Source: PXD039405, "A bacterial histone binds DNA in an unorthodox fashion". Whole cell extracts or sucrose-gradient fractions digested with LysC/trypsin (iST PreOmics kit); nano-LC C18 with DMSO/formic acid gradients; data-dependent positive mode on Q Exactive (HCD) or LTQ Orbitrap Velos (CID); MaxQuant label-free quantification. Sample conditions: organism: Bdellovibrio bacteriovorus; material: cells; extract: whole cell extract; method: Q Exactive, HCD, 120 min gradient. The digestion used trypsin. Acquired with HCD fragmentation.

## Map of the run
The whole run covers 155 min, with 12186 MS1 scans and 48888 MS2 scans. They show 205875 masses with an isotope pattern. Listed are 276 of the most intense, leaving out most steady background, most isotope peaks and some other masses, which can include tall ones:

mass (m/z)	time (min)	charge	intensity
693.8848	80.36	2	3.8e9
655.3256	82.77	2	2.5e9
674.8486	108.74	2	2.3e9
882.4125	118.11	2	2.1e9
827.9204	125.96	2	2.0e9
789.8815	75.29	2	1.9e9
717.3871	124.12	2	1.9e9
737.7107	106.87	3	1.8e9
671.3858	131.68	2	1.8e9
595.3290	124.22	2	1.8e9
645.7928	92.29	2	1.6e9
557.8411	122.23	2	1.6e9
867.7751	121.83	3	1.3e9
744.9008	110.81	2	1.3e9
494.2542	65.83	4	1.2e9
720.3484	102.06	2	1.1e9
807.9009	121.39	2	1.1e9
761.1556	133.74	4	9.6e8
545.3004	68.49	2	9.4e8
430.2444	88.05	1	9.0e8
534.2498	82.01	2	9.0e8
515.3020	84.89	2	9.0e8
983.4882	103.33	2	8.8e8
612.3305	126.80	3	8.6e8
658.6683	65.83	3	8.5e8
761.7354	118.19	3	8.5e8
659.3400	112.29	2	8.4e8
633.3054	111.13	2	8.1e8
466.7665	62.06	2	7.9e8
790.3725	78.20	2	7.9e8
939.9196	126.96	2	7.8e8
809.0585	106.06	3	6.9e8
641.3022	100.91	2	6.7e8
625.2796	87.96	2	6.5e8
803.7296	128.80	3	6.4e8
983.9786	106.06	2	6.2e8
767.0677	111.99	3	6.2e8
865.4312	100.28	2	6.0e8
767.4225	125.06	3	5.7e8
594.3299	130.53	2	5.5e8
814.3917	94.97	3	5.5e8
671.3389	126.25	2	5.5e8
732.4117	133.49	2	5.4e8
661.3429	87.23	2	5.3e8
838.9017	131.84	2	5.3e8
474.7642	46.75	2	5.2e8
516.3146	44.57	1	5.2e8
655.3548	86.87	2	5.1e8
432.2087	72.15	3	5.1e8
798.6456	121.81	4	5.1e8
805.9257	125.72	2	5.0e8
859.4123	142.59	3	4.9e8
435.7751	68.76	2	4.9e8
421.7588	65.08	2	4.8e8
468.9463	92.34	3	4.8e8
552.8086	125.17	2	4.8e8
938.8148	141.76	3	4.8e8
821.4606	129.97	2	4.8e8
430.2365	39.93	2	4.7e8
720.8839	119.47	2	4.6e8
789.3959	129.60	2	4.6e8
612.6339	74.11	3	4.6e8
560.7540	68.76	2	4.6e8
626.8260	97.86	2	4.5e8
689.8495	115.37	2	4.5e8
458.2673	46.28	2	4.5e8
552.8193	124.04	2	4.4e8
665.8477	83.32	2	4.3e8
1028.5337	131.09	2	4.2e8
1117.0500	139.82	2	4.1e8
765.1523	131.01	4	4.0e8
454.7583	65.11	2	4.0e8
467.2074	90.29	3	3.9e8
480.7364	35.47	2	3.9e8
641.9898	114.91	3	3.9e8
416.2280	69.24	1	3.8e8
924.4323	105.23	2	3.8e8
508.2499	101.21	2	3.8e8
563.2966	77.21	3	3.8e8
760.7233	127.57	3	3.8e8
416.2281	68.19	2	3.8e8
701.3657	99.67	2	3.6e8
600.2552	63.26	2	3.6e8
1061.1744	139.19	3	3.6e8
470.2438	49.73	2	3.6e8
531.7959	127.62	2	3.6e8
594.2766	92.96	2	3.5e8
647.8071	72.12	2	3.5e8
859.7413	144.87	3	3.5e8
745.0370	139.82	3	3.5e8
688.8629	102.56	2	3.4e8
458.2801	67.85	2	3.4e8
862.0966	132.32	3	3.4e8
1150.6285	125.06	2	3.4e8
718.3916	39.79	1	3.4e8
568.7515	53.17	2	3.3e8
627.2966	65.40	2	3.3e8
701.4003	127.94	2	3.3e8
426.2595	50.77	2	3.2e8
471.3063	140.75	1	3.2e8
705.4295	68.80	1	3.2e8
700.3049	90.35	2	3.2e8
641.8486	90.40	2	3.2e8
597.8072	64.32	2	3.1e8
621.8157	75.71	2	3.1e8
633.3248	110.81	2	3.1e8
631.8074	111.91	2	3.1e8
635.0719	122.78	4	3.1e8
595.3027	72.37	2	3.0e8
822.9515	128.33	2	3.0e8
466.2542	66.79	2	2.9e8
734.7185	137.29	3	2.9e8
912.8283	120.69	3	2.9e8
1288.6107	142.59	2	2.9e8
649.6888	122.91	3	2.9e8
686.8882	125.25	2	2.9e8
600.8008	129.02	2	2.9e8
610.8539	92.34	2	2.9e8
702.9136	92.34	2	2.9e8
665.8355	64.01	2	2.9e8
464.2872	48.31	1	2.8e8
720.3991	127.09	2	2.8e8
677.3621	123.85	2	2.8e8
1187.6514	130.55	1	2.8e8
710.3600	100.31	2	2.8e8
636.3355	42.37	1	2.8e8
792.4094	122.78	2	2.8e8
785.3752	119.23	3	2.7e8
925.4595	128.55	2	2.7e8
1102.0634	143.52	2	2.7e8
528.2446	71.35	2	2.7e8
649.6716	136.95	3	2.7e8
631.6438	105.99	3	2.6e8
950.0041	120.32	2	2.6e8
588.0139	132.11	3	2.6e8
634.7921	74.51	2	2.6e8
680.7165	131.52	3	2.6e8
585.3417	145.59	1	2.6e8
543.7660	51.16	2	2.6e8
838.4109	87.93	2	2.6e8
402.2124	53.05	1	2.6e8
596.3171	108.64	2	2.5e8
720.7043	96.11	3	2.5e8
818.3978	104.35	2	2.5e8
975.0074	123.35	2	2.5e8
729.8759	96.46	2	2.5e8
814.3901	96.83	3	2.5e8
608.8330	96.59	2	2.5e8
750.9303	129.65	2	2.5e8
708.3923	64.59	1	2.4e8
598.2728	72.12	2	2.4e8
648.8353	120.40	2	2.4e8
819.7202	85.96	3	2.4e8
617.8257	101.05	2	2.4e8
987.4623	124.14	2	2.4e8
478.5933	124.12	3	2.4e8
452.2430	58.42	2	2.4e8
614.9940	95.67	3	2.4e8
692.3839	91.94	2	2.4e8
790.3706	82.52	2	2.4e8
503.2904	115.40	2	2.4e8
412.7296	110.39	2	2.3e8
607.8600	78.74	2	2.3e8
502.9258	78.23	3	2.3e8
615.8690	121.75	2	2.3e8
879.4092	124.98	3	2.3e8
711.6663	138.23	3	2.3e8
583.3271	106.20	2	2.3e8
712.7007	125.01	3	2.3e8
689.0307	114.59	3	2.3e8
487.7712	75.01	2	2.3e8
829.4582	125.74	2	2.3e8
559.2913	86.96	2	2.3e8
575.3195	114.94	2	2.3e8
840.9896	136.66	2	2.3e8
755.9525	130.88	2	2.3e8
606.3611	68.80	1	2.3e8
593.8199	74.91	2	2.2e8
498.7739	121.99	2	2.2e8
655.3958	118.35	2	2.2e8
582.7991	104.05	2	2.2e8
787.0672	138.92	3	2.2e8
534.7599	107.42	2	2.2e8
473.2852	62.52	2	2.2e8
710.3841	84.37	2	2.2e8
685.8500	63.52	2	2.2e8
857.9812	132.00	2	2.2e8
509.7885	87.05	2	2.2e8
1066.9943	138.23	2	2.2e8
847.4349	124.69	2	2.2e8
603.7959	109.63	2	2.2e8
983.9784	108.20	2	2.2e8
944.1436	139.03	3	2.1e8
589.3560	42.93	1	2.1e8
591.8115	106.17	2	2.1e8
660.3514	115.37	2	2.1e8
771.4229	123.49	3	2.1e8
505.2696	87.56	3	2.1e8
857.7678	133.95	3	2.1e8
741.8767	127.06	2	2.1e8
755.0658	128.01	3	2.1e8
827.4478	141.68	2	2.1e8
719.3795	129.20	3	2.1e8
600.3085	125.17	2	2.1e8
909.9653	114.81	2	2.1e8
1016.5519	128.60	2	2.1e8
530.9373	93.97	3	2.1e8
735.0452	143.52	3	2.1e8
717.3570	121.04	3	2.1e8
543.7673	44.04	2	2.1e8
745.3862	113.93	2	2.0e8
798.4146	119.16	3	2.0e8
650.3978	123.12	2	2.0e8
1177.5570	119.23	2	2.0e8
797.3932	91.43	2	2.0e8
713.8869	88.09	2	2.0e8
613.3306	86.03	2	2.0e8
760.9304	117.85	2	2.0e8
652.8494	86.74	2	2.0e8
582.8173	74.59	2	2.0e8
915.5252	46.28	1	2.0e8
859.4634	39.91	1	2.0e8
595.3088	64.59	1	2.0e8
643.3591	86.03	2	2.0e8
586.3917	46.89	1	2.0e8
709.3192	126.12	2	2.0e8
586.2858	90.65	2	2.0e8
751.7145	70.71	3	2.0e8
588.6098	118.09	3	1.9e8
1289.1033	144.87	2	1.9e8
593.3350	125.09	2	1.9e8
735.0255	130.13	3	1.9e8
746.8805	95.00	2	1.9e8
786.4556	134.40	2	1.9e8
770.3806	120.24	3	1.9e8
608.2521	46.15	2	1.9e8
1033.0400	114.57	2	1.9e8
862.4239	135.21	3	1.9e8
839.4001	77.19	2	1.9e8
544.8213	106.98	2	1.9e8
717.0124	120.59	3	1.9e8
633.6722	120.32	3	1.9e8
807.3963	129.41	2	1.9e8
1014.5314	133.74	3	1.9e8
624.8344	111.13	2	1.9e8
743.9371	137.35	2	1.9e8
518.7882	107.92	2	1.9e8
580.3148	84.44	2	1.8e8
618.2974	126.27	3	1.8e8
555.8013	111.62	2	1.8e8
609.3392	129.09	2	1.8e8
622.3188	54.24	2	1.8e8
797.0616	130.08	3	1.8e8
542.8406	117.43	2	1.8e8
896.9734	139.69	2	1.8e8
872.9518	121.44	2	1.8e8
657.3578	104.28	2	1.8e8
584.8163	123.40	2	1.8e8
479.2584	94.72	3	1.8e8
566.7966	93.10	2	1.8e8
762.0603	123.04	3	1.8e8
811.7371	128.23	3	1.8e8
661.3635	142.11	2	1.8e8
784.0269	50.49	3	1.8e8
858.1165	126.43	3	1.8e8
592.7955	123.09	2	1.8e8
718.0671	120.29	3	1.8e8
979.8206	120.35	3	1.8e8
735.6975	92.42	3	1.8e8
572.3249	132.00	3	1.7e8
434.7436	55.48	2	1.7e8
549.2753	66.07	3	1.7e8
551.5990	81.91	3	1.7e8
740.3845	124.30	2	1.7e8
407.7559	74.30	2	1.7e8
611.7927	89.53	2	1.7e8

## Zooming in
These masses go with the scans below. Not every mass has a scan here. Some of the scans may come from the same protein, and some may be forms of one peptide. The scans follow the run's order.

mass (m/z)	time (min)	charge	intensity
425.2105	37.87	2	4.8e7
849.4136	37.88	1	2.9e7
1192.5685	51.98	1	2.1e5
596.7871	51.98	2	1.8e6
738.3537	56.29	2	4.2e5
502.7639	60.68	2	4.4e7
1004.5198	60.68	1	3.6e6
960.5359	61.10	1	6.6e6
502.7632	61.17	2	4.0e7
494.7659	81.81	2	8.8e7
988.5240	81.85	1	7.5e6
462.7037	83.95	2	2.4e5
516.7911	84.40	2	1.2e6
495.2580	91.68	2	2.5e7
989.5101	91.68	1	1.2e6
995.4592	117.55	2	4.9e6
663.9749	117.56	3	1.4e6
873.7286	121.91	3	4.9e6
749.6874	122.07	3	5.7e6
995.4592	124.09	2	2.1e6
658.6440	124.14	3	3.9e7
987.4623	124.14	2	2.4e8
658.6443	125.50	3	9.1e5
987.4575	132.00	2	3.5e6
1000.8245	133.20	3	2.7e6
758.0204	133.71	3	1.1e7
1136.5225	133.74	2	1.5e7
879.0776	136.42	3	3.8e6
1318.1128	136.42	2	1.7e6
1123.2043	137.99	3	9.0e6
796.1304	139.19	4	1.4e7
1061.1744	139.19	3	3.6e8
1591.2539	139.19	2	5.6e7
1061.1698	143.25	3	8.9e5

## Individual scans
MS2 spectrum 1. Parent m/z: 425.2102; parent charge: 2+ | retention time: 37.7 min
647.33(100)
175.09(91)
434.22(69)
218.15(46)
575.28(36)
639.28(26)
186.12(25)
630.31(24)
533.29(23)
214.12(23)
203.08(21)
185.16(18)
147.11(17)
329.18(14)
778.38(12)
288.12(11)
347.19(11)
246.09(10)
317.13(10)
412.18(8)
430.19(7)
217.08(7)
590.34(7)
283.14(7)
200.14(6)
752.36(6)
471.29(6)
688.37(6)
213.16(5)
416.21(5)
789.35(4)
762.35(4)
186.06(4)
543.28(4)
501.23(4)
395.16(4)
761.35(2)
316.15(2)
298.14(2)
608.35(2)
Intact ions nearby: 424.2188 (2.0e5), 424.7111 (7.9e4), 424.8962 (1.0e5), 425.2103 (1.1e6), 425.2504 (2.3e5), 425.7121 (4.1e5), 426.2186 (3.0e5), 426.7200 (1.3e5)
Fragment annotation: 147.11 y1 +K; 218.15 y2 +A; 347.19 y3 +E; 434.22 y4 +S; 533.29 y5 +V; 647.33 y6 +N; 778.38 y7 +M; 203.08 b2 +AM; 317.13 b3 +N; 200.14 y2-H2O; 329.18 y3-H2O; 416.21 y4-H2O; 630.31 y6-NH3; 761.35 y7-NH3; 175.09 a2; 186.12 internal NV-CO; 214.12 internal NV; 217.08 internal SE; 246.09 internal MN; 288.12 internal SEA; 430.19 internal NVSE
Plausible peptides:
1. AMNVSEAK, 99%

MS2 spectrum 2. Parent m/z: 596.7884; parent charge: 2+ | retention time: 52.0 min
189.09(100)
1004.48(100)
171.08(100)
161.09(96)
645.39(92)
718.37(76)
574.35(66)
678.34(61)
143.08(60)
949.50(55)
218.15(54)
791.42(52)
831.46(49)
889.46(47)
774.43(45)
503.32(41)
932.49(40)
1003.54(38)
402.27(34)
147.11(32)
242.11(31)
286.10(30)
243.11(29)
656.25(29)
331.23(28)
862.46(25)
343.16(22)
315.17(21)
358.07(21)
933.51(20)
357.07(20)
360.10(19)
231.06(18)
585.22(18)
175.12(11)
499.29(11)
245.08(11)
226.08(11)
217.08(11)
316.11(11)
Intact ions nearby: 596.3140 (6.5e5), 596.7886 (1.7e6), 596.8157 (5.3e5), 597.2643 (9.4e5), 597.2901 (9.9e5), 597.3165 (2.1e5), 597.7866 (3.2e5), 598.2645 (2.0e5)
Fragment annotation: 147.11 y1 +K; 218.15 y2 +A; 331.23 y3 +I; 402.27 y4 +A; 503.32 y5 +T; 574.35 y6 +A; 645.39 y7 +A; 774.43 y8 +E; 889.46 y9 +D; 1004.48 y10 +D; 189.09 b2 +ST; 171.08 b2-H2O; 286.10 b3-H2O; 161.09 a2; 143.08 internal AA; 217.08 internal TD; 231.06 internal DD; 245.08 internal DE; 315.17 internal AATA; 316.11 internal DEA; 360.10 internal DDE
Plausible peptides:
1. STDDEAATAIAK, 99%

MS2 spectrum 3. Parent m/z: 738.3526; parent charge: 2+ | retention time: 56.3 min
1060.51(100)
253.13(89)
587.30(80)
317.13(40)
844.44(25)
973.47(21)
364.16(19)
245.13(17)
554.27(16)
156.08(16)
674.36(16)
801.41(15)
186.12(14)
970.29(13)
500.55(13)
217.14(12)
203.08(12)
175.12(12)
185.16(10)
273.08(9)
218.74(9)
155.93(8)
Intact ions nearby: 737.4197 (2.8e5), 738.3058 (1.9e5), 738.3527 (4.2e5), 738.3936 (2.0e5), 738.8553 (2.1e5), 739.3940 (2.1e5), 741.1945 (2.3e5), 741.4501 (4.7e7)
Relative to scan 1, this peptide measures about 626.28 Da heavier. Shared peaks include that scan's b2 and b3. Shifted by that mass: that scan's y2 to 844.44 (y7 here), y3 to 973.47 (y8 here), y4 to 1060.51 (y9 here).
Fragment annotation: 175.12 y1 +R; 587.30 y5; 844.44 y7 +AK[Carboxymethyl]; 973.47 y8 +E; 1060.51 y9 +S; 203.08 b2 +AM; 317.13 b3 +N
Plausible peptides:
1. AMNVSEAK[Carboxymethyl]PM[Oxidation]APR, 70%

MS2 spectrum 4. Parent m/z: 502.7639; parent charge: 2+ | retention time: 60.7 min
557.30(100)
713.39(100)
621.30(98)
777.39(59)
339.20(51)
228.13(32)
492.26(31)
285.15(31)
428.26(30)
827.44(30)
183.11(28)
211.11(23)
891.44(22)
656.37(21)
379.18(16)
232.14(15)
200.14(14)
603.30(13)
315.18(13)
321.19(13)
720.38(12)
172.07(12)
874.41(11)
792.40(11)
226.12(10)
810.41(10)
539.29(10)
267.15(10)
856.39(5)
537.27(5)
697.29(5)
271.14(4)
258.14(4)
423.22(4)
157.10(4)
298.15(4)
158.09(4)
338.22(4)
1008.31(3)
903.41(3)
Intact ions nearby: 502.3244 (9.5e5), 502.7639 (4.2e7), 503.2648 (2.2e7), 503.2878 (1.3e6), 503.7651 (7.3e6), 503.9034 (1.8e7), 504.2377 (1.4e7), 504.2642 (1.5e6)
Fragment annotation: 232.14 y2 +GR; 379.18 y3 +M[Oxidation]; 492.26 y4 +L; 621.30 y5 +E; 720.38 y6 +V; 777.39 y7 +G; 891.44 y8 +N; 228.13 b2 +LN; 285.15 b3 +G; 158.09 y1-NH3; 315.18 y3-CH4SO; 428.26 y4-CH4SO; 557.30 y5-CH4SO; 603.30 y5-H2O; 656.37 y6-CH4SO; 713.39 y7-CH4SO; 827.44 y8-CH4SO; 874.41 y8-NH3; 211.11 b2-NH3; 267.15 b3-H2O; 200.14 a2; 157.10 internal GV; 172.07 internal NG; 271.14 internal NGV
Plausible peptides:
1. LNGVELM[Oxidation]GR, 99%

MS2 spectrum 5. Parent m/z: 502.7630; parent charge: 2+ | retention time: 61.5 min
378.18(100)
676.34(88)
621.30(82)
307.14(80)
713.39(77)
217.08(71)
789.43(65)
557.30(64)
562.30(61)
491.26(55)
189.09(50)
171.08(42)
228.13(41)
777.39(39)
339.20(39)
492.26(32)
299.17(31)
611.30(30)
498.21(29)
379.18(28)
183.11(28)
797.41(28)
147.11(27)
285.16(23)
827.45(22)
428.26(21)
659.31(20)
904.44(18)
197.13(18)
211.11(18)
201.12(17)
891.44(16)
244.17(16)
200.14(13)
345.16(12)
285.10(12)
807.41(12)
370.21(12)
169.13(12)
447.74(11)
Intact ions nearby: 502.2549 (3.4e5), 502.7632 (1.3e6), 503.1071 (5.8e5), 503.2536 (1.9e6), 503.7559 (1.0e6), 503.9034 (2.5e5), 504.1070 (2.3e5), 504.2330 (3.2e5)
Same precursor as scan 4. Shared peaks include scan 4's b2, b3, y3, y4, y5, y7 and y8.
Fragment annotation: 379.18 y3 +M[Oxidation]GR; 492.26 y4 +L; 621.30 y5 +E; 777.39 y7 +GV; 891.44 y8 +N; 228.13 b2 +LN; 285.16 b3 +G; 428.26 y4-CH4SO; 557.30 y5-CH4SO; 713.39 y7-CH4SO; 211.11 b2-NH3; 200.14 a2
Plausible peptides:
1. LNGVELM[Oxidation]GR, 99%

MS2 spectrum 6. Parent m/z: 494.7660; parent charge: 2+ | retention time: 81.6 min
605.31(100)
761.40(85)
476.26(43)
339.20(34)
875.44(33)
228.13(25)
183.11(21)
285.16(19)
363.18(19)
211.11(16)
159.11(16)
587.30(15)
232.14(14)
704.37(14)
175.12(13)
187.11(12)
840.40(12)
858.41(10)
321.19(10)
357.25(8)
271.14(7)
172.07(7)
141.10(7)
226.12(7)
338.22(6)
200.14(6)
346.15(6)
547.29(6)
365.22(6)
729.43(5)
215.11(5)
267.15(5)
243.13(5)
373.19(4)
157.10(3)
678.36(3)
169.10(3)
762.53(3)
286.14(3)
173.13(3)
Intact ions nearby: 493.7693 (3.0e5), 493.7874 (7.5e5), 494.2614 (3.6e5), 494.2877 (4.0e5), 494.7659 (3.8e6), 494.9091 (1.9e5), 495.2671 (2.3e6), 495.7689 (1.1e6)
Compared with scan 5, this peptide measures about 15.99 Da lighter. Shared peaks include that scan's b2 and b3. Moved by the same mass: scan 5's y3 to 363.18, y4 to 476.26, y5 to 605.31, y7 to 761.40, y8 to 875.44.
Fragment annotation: 175.12 y1 +R; 232.14 y2 +G; 363.18 y3 +M; 476.26 y4 +L; 605.31 y5 +E; 704.37 y6 +V; 761.40 y7 +G; 875.44 y8 +N; 228.13 b2 +LN; 285.16 b3 +G; 215.11 y2-NH3; 346.15 y3-NH3; 587.30 y5-H2O; 858.41 y8-NH3; 211.11 b2-NH3; 267.15 b3-H2O; 200.14 a2; 157.10 internal GV; 172.07 internal NG; 243.13 internal EL; 271.14 internal NGV; 286.14 internal GVE
Plausible peptides:
1. LNGVELMGR, 99%

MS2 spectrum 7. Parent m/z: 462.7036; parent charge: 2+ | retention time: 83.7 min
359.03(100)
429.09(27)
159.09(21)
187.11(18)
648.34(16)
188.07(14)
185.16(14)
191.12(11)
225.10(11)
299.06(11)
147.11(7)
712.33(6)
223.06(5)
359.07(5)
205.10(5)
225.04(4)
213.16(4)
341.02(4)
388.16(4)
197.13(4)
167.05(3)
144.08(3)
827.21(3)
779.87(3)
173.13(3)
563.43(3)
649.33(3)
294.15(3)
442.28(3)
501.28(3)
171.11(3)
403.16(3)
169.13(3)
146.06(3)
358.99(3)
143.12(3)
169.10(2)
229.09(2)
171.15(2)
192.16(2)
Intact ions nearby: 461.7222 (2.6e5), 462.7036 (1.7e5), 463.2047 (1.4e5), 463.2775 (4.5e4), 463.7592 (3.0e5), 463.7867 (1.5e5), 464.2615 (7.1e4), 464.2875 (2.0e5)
Fragment annotation: nothing assigned
Plausible peptides: none found

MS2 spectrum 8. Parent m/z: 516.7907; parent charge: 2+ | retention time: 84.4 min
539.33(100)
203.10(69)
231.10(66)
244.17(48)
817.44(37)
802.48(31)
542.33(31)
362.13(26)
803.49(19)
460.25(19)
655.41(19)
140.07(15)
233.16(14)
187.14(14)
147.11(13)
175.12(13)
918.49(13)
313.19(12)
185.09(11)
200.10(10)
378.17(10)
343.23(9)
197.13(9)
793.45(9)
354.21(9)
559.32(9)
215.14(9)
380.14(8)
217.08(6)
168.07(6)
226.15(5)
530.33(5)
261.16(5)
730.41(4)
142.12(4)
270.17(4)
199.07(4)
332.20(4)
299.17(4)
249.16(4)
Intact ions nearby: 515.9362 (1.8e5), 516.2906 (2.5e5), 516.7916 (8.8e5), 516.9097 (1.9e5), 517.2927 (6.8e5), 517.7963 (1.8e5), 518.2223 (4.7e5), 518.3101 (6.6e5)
Fragment annotation: 147.11 y1 +K; 244.17 y2 +P; 343.23 y3 +V; 542.33 y5 +AQ; 655.41 y6 +L; 802.48 y7 +F; 231.10 b2 +TE; 378.17 b3 +F; 226.15 y2-H2O; 203.10 a2; 197.13 internal VP; 200.10 internal AQ; 233.16 internal FL-CO; 261.16 internal FL; 299.17 internal AQV; 313.19 internal LAQ; 332.20 internal FLA; 460.25 internal FLAQ
Plausible peptides:
1. TEFLAQVPK, 99%

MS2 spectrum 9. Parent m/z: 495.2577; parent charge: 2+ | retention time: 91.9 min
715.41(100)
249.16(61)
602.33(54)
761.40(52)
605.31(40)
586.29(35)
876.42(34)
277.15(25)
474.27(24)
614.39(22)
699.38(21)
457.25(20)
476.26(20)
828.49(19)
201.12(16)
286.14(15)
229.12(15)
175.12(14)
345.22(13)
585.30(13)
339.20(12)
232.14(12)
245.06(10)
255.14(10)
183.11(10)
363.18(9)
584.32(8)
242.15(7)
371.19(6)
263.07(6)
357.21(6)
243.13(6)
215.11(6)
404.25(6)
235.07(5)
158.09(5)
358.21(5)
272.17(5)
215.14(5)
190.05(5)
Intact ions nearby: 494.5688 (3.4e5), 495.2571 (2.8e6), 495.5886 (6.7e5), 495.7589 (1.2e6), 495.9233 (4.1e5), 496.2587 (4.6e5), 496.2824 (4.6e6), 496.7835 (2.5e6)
Against scan 6, the neutral mass is about 0.98 Da heavier. The peaks in common include scan 6's y1, y2, y3, y4, y5 and y7. Moved by the same mass: scan 6's b2 to 229.12, b3 to 286.14, y8 to 876.42.
Fragment annotation: 175.12 y1 +R; 232.14 y2 +G; 363.18 y3 +M; 476.26 y4 +L; 605.31 y5 +E; 761.40 y7 +GV; 876.42 y8 +N[Deamidated]; 229.12 b2 +LN[Deamidated]; 286.14 b3 +G; 158.09 y1-NH3; 215.11 y2-NH3; 201.12 a2
Plausible peptides:
1. LN[Deamidated]GVELMGR, 99%

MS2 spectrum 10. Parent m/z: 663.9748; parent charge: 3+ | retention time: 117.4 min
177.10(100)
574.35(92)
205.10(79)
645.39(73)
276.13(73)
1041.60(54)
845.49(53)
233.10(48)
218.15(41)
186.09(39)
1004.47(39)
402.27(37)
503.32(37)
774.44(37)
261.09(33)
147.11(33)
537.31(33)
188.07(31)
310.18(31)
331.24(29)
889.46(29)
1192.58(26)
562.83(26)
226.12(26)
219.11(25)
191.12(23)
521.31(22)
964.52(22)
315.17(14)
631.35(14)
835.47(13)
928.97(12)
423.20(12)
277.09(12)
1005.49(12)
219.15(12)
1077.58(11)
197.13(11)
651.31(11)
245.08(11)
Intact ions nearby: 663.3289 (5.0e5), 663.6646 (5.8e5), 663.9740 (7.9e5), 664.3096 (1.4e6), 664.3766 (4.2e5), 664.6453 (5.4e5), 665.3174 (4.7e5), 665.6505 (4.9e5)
Relative to scan 2, the neutral mass is about 797.34 Da heavier. The peaks in common include that scan's y3, y4, y5, y6, y7, y8, y9 and y10.
Fragment annotation: 147.11 y1 +K; 218.15 y2 +A; 331.24 y3 +I; 402.27 y4 +A; 503.32 y5 +T; 574.35 y6 +A; 645.39 y7 +A; 774.44 y8 +E; 889.46 y9 +D; 1004.47 y10 +D; 1192.58 y12 +ST; 205.10 b2 +GF; 276.13 b3 +A; 423.20 b4 +F; 651.31 b6 +VE; 177.10 a2; 191.12 internal FA-CO; 219.11 internal FA; 245.08 internal DE; 277.09 internal EM[Oxidation]; 315.17 internal AATA
Plausible peptides:
1. GFAFVEM[Oxidation]STDDEAATAIAK, 99%

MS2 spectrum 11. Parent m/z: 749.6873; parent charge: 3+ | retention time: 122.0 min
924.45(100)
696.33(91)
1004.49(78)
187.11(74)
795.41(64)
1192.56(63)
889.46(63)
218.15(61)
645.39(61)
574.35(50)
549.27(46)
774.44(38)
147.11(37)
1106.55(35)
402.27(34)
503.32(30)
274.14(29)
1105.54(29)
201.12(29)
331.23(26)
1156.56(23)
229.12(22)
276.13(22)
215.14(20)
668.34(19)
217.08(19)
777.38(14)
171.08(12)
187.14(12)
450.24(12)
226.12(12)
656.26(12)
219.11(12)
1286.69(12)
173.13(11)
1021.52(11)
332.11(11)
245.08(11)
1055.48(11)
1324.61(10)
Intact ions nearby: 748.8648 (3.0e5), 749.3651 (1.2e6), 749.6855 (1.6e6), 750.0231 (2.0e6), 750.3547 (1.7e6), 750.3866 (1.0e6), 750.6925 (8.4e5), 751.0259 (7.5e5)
Compared with scan 2, the neutral mass is about 1054.48 Da heavier. Recurring here: scan 2's y3, y4, y5, y6, y7, y8, y9 and y10.
Fragment annotation: 147.11 y1 +K; 218.15 y2 +A; 331.23 y3 +I; 402.27 y4 +A; 503.32 y5 +T; 574.35 y6 +A; 645.39 y7 +A; 774.44 y8 +E; 889.46 y9 +D; 1004.49 y10 +D; 1105.54 y11 +T; 1192.56 y12 +S; 274.14 b2 +SK[Carboxymethyl]; 549.27 b5 +GFA; 696.33 b6 +F; 795.41 b7 +V; 924.45 b8 +E; 1055.48 b9 +M; 201.12 y2-NH3; 668.34 a6; 217.08 internal TD; 219.11 internal FA; 229.12 internal VE; 245.08 internal DE; 276.13 internal GFA; 332.11 internal TDD; 1106.55 y11 M+1
Plausible peptides:
1. SK[Carboxymethyl]GFAFVEMSTDDEAATAIAK, 75%

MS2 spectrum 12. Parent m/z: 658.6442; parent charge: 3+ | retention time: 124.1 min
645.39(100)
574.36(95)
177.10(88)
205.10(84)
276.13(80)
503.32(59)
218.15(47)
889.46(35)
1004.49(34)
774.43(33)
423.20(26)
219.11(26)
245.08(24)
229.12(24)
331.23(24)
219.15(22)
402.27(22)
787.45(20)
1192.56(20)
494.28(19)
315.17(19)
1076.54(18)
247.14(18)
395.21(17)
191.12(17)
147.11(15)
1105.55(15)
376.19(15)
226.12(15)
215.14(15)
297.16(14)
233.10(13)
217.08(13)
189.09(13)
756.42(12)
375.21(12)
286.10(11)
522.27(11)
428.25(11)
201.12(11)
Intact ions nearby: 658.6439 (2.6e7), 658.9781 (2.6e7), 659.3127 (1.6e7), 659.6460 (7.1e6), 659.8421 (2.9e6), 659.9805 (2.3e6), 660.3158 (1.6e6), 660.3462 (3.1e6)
Against scan 10, this peptide measures about 15.99 Da lighter. Shared peaks include that scan's y4, y5, y6, y7, y8, y9, y10 and y12.
Fragment annotation: 147.11 y1 +K; 218.15 y2 +A; 331.23 y3 +I; 402.27 y4 +A; 503.32 y5 +T; 574.36 y6 +A; 645.39 y7 +A; 774.43 y8 +E; 889.46 y9 +D; 1004.49 y10 +D; 1105.55 y11 +T; 1192.56 y12 +S; 205.10 b2 +GF; 276.13 b3 +A; 423.20 b4 +F; 522.27 b5 +V; 201.12 y2-NH3; 756.42 y8-H2O; 177.10 a2; 395.21 a4; 494.28 a5; 189.09 internal ST; 191.12 internal FA-CO; 217.08 internal TD; 219.11 internal FA; 219.15 internal FV-CO; 229.12 internal VE; 245.08 internal DE; 247.14 internal FV; 315.17 internal AATA; 376.19 internal FVE
Plausible peptides:
1. GFAFVEMSTDDEAATAIAK, 99%

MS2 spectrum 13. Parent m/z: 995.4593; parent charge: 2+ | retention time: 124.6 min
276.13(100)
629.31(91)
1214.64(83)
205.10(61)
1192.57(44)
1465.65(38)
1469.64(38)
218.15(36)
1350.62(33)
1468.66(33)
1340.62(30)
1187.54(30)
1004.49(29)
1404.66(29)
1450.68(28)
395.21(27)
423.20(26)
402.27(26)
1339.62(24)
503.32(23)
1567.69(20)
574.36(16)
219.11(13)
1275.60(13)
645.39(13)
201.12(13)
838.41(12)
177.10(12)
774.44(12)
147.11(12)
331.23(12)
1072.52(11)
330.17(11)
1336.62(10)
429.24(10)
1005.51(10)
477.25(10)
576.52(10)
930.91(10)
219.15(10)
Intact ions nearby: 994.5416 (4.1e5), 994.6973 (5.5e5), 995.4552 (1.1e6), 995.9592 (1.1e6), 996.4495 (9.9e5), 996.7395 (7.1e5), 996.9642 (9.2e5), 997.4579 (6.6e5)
The same neutral mass as scan 10, at another charge, but 7 min later. Recurring here: scan 10's y3, y4, y5, y6, y7, y8, y10 and y12.
Fragment annotation: 147.11 y1 +K; 218.15 y2 +A; 331.23 y3 +I; 402.27 y4 +A; 503.32 y5 +T; 574.36 y6 +A; 645.39 y7 +A; 774.44 y8 +E; 1004.49 y10 +DD; 1192.57 y12 +ST; 1339.62 y13 +M[Oxidation]; 1468.66 y14 +E; 205.10 b2 +GF; 276.13 b3 +A; 423.20 b4 +F; 201.12 y2-NH3; 1275.60 y13-CH4SO; 177.10 a2; 395.21 a4; 219.11 internal FA; 1340.62 y13 M+1
Plausible peptides:
1. GFAFVEM[Oxidation]STDDEAATAIAK, 99%

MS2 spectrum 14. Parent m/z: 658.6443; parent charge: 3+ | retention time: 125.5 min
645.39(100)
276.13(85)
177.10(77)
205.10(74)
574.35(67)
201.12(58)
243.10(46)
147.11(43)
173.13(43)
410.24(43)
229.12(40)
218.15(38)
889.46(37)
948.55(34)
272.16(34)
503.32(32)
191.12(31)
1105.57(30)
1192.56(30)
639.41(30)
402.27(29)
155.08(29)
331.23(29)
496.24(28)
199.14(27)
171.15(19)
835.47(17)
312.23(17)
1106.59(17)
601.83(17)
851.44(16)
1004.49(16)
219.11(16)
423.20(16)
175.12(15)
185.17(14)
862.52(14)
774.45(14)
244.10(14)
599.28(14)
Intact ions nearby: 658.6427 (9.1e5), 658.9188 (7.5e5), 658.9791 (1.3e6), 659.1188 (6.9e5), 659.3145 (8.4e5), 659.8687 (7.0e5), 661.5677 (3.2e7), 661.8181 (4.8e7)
Same precursor as scan 12. Recurring here: scan 12's y3, y4, y5, y6, y7, y9, y10 and y12.
Fragment annotation: 147.11 y1 +K; 218.15 y2 +A; 331.23 y3 +I; 402.27 y4 +A; 503.32 y5 +T; 574.35 y6 +A; 645.39 y7 +A; 889.46 y9 +DE; 1004.49 y10 +D; 1192.56 y12 +ST; 205.10 b2 +GF; 276.13 b3 +A; 423.20 b4 +F; 201.12 y2-NH3; 177.10 a2; 191.12 internal FA-CO; 219.11 internal FA; 229.12 internal VE
Plausible peptides:
1. GFAFVEMSTDDEAATAIAK, 99%

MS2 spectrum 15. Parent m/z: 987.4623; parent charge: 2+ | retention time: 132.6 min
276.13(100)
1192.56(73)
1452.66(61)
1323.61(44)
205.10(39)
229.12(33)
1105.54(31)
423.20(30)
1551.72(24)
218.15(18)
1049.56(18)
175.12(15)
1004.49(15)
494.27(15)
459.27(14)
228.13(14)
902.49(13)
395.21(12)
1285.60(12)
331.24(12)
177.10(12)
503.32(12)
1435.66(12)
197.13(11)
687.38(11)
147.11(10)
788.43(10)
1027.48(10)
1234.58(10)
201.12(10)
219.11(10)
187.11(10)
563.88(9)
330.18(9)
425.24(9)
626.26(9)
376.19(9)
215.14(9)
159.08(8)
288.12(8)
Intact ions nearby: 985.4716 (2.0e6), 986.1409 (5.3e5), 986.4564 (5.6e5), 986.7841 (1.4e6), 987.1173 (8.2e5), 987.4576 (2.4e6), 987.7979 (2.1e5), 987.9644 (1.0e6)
Same neutral mass as scan 12, in a different charge state, but 8 min later. Recurring here: that scan's b4, y1, y2, y3, y5, y10, y11 and y12.
Fragment annotation: 147.11 y1 +K; 218.15 y2 +A; 331.24 y3 +I; 503.32 y5 +TA; 1004.49 y10; 1105.54 y11 +T; 1192.56 y12 +S; 1323.61 y13 +M; 1452.66 y14 +E; 1551.72 y15 +V; 205.10 b2 +GF; 276.13 b3 +A; 423.20 b4 +F; 201.12 y2-NH3; 177.10 a2; 395.21 a4; 219.11 internal FA; 229.12 internal VE; 376.19 internal FVE
Plausible peptides:
1. GFAFVEMSTDDEAATAIAK, 99%

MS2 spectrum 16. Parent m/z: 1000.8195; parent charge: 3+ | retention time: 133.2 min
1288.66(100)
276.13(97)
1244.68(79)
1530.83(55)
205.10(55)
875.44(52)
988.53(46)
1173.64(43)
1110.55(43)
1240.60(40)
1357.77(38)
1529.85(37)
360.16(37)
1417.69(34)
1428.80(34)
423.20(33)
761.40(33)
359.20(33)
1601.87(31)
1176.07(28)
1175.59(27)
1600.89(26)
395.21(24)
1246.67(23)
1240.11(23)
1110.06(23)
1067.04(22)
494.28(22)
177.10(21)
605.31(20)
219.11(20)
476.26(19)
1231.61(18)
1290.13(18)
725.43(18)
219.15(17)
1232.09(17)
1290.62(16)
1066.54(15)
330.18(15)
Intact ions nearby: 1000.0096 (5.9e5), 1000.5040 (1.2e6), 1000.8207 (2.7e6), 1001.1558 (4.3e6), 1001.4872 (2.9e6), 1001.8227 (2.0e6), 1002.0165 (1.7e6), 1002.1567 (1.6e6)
Relative to scan 14, this peptide measures about 1026.53 Da heavier. Shared peaks include scan 14's b2, b3 and b4. Shifted by that mass: scan 14's y1 to 1173.64 (y10 here), y2 to 1244.68 (y11 here), y3 to 1357.77 (y12 here), y4 to 1428.80 (y13 here), y5 to 1529.85 (y14 here).
Fragment annotation: 476.26 y4; 605.31 y5 +E; 761.40 y7 +GV; 875.44 y8 +N; 988.53 y9 +L; 1173.64 y10 +K[Carbamidomethyl]; 1244.68 y11 +A; 1357.77 y12 +I; 1428.80 y13 +A; 1529.85 y14 +T; 1600.89 y15 +A; 1066.54 y20(2+); 1110.06 y21(2+) +S; 1240.11 y23(2+) +EM; 205.10 b2 +GF; 276.13 b3 +A; 423.20 b4 +F; 177.10 a2; 395.21 a4; 219.11 internal FA; 360.16 internal VEM; 1067.04 y20(2+) M+1; 1110.55 y21(2+) M+1
Plausible peptides:
1. GFAFVEMSTDDEAATAIAK[Carbamidomethyl]LNGVELMGR, 90%

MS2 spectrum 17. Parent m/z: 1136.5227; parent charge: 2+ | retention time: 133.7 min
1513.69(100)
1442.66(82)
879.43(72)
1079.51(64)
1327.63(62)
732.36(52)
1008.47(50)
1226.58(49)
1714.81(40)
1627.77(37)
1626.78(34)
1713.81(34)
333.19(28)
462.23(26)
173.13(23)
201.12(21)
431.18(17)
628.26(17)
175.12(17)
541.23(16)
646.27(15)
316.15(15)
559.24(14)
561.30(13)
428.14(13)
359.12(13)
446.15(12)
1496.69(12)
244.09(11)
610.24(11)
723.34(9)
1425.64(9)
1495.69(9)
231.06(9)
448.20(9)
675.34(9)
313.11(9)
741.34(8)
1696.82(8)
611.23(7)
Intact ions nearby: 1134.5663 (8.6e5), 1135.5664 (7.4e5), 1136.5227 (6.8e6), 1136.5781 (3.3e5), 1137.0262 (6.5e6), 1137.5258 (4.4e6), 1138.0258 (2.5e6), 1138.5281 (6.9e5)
Fragment annotation: 175.12 y1 +R; 333.19 y3 +SA; 462.23 y4 +E; 561.30 y5 +V; 675.34 y6 +N; 732.36 y7 +G; 879.43 y8 +F; 1008.47 y9 +E; 1079.51 y10 +A; 1226.58 y11 +F; 1327.63 y12 +T; 1442.66 y13 +D; 1513.69 y14 +A; 1626.78 y15 +L; 1713.81 y16 +S; 201.12 b2 +SL; 316.15 b3 +D; 431.18 b4 +D; 559.24 b5 +Q; 646.27 b6 +S; 1425.64 y13-NH3; 1495.69 y14-H2O; 541.23 b5-H2O; 628.26 b6-H2O; 741.34 b7-H2O; 173.13 a2; 231.06 internal DD; 244.09 internal DQ; 359.12 internal DDQ; 446.15 internal DDQS; 1496.69 y14-H2O M+1; 1627.77 y15 M+1; 1714.81 y16 M+1
Plausible peptides:
1. SLDDQSLADTFAEFGNVESAR, 99%

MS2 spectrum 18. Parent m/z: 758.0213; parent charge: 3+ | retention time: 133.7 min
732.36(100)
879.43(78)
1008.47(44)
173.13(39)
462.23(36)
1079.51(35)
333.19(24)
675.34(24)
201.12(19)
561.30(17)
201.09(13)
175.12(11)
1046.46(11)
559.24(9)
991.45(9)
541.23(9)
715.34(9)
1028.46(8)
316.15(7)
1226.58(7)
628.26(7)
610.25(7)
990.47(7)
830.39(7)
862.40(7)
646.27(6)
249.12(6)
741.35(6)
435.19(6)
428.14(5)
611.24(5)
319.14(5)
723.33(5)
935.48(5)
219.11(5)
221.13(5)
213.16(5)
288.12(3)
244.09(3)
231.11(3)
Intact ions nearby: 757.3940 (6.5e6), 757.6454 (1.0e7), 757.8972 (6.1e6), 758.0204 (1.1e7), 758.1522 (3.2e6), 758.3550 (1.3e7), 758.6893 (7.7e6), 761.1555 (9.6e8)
The same neutral mass as scan 17, at another charge and at about the same time. Recurring here: scan 17's y4, y5, y6, y7, y8, y9, y10 and y11.
Fragment annotation: 175.12 y1 +R; 333.19 y3 +SA; 462.23 y4 +E; 561.30 y5 +V; 675.34 y6 +N; 732.36 y7 +G; 879.43 y8 +F; 1008.47 y9 +E; 1079.51 y10 +A; 1226.58 y11 +F; 201.12 b2 +SL; 316.15 b3 +D; 559.24 b5 +DQ; 646.27 b6 +S; 830.39 b8 +LA; 1046.46 b10 +DT; 715.34 y7-NH3; 862.40 y8-NH3; 990.47 y9-H2O; 991.45 y9-NH3; 541.23 b5-H2O; 628.26 b6-H2O; 741.35 b7-H2O; 1028.46 b10-H2O; 173.13 a2; 201.09 internal AE; 219.11 internal FA; 221.13 internal TF-CO; 231.11 internal TF-H2O; 244.09 internal DQ; 249.12 internal TF; 288.12 internal ADT; 319.14 internal FGN; 435.19 internal ADTF
Plausible peptides:
1. SLDDQSLADTFAEFGNVESAR, 90%

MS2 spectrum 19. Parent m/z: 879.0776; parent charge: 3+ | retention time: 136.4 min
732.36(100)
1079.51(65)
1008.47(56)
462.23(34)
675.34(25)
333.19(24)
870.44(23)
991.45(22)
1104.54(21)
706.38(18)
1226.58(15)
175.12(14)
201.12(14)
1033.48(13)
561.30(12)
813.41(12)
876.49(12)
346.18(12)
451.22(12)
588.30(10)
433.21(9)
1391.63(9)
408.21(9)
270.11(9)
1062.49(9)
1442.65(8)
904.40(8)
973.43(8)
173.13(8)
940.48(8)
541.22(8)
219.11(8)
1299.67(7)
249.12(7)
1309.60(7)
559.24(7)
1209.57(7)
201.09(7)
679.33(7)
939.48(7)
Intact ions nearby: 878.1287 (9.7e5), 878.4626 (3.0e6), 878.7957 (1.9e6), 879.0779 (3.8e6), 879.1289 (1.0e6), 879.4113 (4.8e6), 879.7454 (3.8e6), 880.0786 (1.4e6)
Against scan 18, the neutral mass is about 363.17 Da heavier. Shared peaks include scan 18's y3, y4, y5, y6, y7, y9, y10 and y11. Shifted by that mass: that scan's b3 to 679.33 (b6 here).
Fragment annotation: 175.12 y1 +R; 333.19 y3 +SA; 462.23 y4 +E; 561.30 y5 +V; 675.34 y6 +N; 732.36 y7 +G; 1008.47 y9 +EF; 1079.51 y10 +A; 1226.58 y11 +F; 1442.65 y13 +DT; 201.12 b2 +LS; 451.22 b4 +YS; 679.33 b6 +LD; 1062.49 y10-NH3; 1209.57 y11-NH3; 1309.60 y12-H2O; 346.18 b3-H2O; 433.21 b4-H2O; 904.40 b8-H2O; 991.45 b9-H2O; 1391.63 b13-H2O; 173.13 a2; 201.09 internal AE; 219.11 internal FA; 249.12 internal TF
Plausible peptides:
1. LSYSLDDQSLADTFAEFGNVESAR, 99%

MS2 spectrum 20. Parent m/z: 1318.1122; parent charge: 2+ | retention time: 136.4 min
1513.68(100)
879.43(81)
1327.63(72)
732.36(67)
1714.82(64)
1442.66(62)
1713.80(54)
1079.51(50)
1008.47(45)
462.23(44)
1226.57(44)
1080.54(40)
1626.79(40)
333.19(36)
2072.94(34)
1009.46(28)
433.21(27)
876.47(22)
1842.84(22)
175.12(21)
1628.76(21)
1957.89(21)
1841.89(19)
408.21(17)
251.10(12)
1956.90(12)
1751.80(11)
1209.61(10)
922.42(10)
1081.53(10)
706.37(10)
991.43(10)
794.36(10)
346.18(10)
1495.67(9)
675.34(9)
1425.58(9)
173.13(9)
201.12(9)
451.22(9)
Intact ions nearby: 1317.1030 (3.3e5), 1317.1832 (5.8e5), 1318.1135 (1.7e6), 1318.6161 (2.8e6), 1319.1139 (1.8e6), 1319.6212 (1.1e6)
Same neutral mass as scan 19, at another charge and at about the same time. The peaks in common include that scan's y3, y4, y6, y7, y9, y10, y11 and y13.
Fragment annotation: 175.12 y1 +R; 333.19 y3 +SA; 462.23 y4 +E; 675.34 y6 +NV; 732.36 y7 +G; 879.43 y8 +F; 1008.47 y9 +E; 1079.51 y10 +A; 1226.57 y11 +F; 1327.63 y12 +T; 1442.66 y13 +D; 1513.68 y14 +A; 1626.79 y15 +L; 1713.80 y16 +S; 1841.89 y17 +Q; 1956.90 y18 +D; 201.12 b2 +LS; 451.22 b4 +YS; 794.36 b7 +LDD; 922.42 b8 +Q; 1009.46 b9 +S; 1495.67 y14-H2O; 346.18 b3-H2O; 433.21 b4-H2O; 991.43 b9-H2O; 173.13 a2; 251.10 internal SY
Plausible peptides:
1. LSYSLDDQSLADTFAEFGNVESAR, 99%

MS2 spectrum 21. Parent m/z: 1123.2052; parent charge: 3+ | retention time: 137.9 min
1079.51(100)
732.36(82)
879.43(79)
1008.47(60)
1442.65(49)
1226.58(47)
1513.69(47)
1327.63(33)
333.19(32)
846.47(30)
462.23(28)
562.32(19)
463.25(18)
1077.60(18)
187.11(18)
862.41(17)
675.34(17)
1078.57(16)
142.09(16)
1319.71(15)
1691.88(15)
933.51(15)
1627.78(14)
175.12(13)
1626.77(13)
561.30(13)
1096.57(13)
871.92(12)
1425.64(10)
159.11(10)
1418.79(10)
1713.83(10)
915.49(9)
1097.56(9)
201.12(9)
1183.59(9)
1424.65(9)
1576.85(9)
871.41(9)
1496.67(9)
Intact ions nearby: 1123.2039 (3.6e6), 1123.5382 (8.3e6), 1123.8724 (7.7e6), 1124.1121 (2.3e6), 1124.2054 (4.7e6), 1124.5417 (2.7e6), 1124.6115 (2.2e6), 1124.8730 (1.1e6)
Relative to scan 19, the neutral mass is about 732.38 Da heavier. Shared peaks include scan 19's y4, y5, y6, y7, y9, y10, y11 and y13. Shifted by that mass: that scan's b2 to 933.51 (b8 here), b4 to 1183.59 (b10 here).
Fragment annotation: 175.12 y1 +R; 333.19 y3 +SA; 462.23 y4 +E; 561.30 y5 +V; 675.34 y6 +N; 732.36 y7 +G; 879.43 y8 +F; 1008.47 y9 +E; 1079.51 y10 +A; 1226.58 y11 +F; 1327.63 y12 +T; 1442.65 y13 +D; 1513.69 y14 +A; 1626.77 y15 +L; 463.25 b3 +K[Carboxymethyl]IY; 562.32 b4 +V; 846.47 b7 +GNL; 933.51 b8 +S; 1096.57 b9 +Y; 1183.59 b10 +S; 871.41 b15(2+); 1424.65 y13-H2O; 1425.64 y13-NH3; 1496.67 y14-NH3; 142.09 b2-NH3(2+); 915.49 b8-H2O; 1078.57 b9-H2O; 159.11 a1; 201.12 internal LS; 871.92 b15(2+) M+1; 1627.78 y15 M+1
Plausible peptides:
1. K[Carboxymethyl]IYVGNLSYSLDDQSLADTFAEFGNVESAR, 75%

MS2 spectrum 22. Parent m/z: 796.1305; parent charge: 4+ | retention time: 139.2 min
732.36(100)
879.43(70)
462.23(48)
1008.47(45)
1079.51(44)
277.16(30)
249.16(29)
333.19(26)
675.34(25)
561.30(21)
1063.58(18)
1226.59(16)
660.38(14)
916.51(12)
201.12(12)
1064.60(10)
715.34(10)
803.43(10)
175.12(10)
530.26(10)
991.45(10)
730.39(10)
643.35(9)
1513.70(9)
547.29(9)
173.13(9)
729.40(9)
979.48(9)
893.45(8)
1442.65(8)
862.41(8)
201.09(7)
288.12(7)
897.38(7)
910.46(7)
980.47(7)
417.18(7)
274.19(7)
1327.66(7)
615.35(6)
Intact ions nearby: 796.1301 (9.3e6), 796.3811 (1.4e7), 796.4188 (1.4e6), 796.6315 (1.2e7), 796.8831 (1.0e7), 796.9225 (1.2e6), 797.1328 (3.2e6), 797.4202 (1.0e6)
Compared with scan 19, this peptide measures about 546.28 Da heavier. The peaks in common include that scan's y4, y5, y6, y7, y9, y10, y11 and y13.
Fragment annotation: 175.12 y1 +R; 333.19 y3 +SA; 462.23 y4 +E; 561.30 y5 +V; 675.34 y6 +N; 732.36 y7 +G; 879.43 y8 +F; 1008.47 y9 +E; 1079.51 y10 +A; 1226.59 y11 +F; 1442.65 y13 +DT; 1513.70 y14 +A; 277.16 b2 +IY; 547.29 b5 +VGN; 660.38 b6 +L; 910.46 b8 +SY; 715.34 y7-NH3; 862.41 y8-NH3; 991.45 y9-NH3; 530.26 b5-NH3; 643.35 b6-NH3; 729.40 b7-H2O; 979.48 b9-H2O; 980.47 b9-NH3; 249.16 a2; 173.13 internal LS-CO; 201.09 internal AE; 201.12 internal LS; 288.12 internal ADT
Plausible peptides:
1. IYVGNLSYSLDDQSLADTFAEFGNVESAR, 99%

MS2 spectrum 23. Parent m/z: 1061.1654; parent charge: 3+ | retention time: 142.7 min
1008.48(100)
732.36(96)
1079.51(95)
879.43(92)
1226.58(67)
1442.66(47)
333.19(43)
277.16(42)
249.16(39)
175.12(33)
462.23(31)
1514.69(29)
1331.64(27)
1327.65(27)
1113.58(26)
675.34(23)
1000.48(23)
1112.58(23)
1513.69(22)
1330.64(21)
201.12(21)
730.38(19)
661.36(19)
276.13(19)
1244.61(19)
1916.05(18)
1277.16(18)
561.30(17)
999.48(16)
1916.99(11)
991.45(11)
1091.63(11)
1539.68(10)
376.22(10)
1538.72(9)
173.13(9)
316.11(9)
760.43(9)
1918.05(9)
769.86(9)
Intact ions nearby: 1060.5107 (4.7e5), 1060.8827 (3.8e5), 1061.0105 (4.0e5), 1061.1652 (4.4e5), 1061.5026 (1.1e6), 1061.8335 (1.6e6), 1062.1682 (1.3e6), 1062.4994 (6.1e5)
Same neutral mass as scan 22, in a different charge state, but 4 min later. Recurring here: scan 22's y6, y7, y8, y9, y10, y11, y13 and y14.
Fragment annotation: 175.12 y1 +R; 333.19 y3 +SA; 462.23 y4 +E; 561.30 y5 +V; 675.34 y6 +N; 732.36 y7 +G; 879.43 y8 +F; 1008.48 y9 +E; 1079.51 y10 +A; 1226.58 y11 +F; 1442.66 y13 +DT; 1513.69 y14 +A; 277.16 b2 +IY; 376.22 b3 +V; 991.45 y9-NH3; 730.38 b7-NH3; 249.16 a2; 173.13 internal LS-CO; 201.12 internal LS; 1514.69 y14 M+1
Plausible peptides:
1. IYVGNLSYSLDDQSLADTFAEFGNVESAR, 99%

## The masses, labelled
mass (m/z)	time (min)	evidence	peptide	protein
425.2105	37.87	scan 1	AMNVSEAK	rbpA
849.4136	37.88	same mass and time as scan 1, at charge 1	AMNVSEAK	rbpA
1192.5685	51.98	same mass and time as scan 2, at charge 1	STDDEAATAIAK	rbpA
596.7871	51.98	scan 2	STDDEAATAIAK	rbpA
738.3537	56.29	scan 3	AMNVSEAK[Carboxymethyl]PM[Oxidation]APR (uncertain)	rbpA, if the peptide is right
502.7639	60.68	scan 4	LNGVELM[Oxidation]GR	rbpA
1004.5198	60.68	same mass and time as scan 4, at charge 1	LNGVELM[Oxidation]GR	rbpA
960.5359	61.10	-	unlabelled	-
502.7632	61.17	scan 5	LNGVELM[Oxidation]GR	rbpA
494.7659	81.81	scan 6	LNGVELMGR	rbpA
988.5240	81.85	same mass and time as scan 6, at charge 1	LNGVELMGR	rbpA
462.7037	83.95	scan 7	unlabelled	-
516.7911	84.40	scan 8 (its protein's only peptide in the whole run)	TEFLAQVPK	Putative membrane protein (Q6MJG5) (rests on one peptide)
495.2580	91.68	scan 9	LN[Deamidated]GVELMGR	rbpA
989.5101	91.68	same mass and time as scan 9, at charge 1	LN[Deamidated]GVELMGR	rbpA
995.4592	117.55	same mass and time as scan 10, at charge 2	GFAFVEM[Oxidation]STDDEAATAIAK	rbpA
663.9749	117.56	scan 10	GFAFVEM[Oxidation]STDDEAATAIAK	rbpA
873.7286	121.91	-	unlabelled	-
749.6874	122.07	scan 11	SK[Carboxymethyl]GFAFVEMSTDDEAATAIAK (uncertain)	rbpA, if the peptide is right
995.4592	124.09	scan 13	GFAFVEM[Oxidation]STDDEAATAIAK	rbpA
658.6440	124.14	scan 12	GFAFVEMSTDDEAATAIAK	rbpA
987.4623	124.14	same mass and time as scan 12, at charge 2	GFAFVEMSTDDEAATAIAK	rbpA
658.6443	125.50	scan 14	GFAFVEMSTDDEAATAIAK	rbpA
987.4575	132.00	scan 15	GFAFVEMSTDDEAATAIAK	rbpA
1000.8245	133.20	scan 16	GFAFVEMSTDDEAATAIAK[Carbamidomethyl]LNGVELMGR	rbpA
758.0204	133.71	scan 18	SLDDQSLADTFAEFGNVESAR	rbpA
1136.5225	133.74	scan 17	SLDDQSLADTFAEFGNVESAR	rbpA
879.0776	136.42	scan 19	LSYSLDDQSLADTFAEFGNVESAR	rbpA
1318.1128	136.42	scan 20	LSYSLDDQSLADTFAEFGNVESAR	rbpA
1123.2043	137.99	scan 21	K[Carboxymethyl]IYVGNLSYSLDDQSLADTFAEFGNVESAR (uncertain)	rbpA, if the peptide is right
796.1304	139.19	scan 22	IYVGNLSYSLDDQSLADTFAEFGNVESAR	rbpA
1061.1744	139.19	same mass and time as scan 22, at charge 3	IYVGNLSYSLDDQSLADTFAEFGNVESAR	rbpA
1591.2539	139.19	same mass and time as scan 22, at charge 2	IYVGNLSYSLDDQSLADTFAEFGNVESAR	rbpA
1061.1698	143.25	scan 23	IYVGNLSYSLDDQSLADTFAEFGNVESAR	rbpA

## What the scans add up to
- Scans 1, 2, 4, 5, 6, 9, 10, 12, 13, 14, 15, 16, 17, 18, 19, 20, 22 and 23: 8 peptides of Putative RNA-binding protein (rbpA, Q6MN64). These scans cover residues 5-33 and 45-80 of its 116 residues. Scans 3, 11 and 21 may belong here too.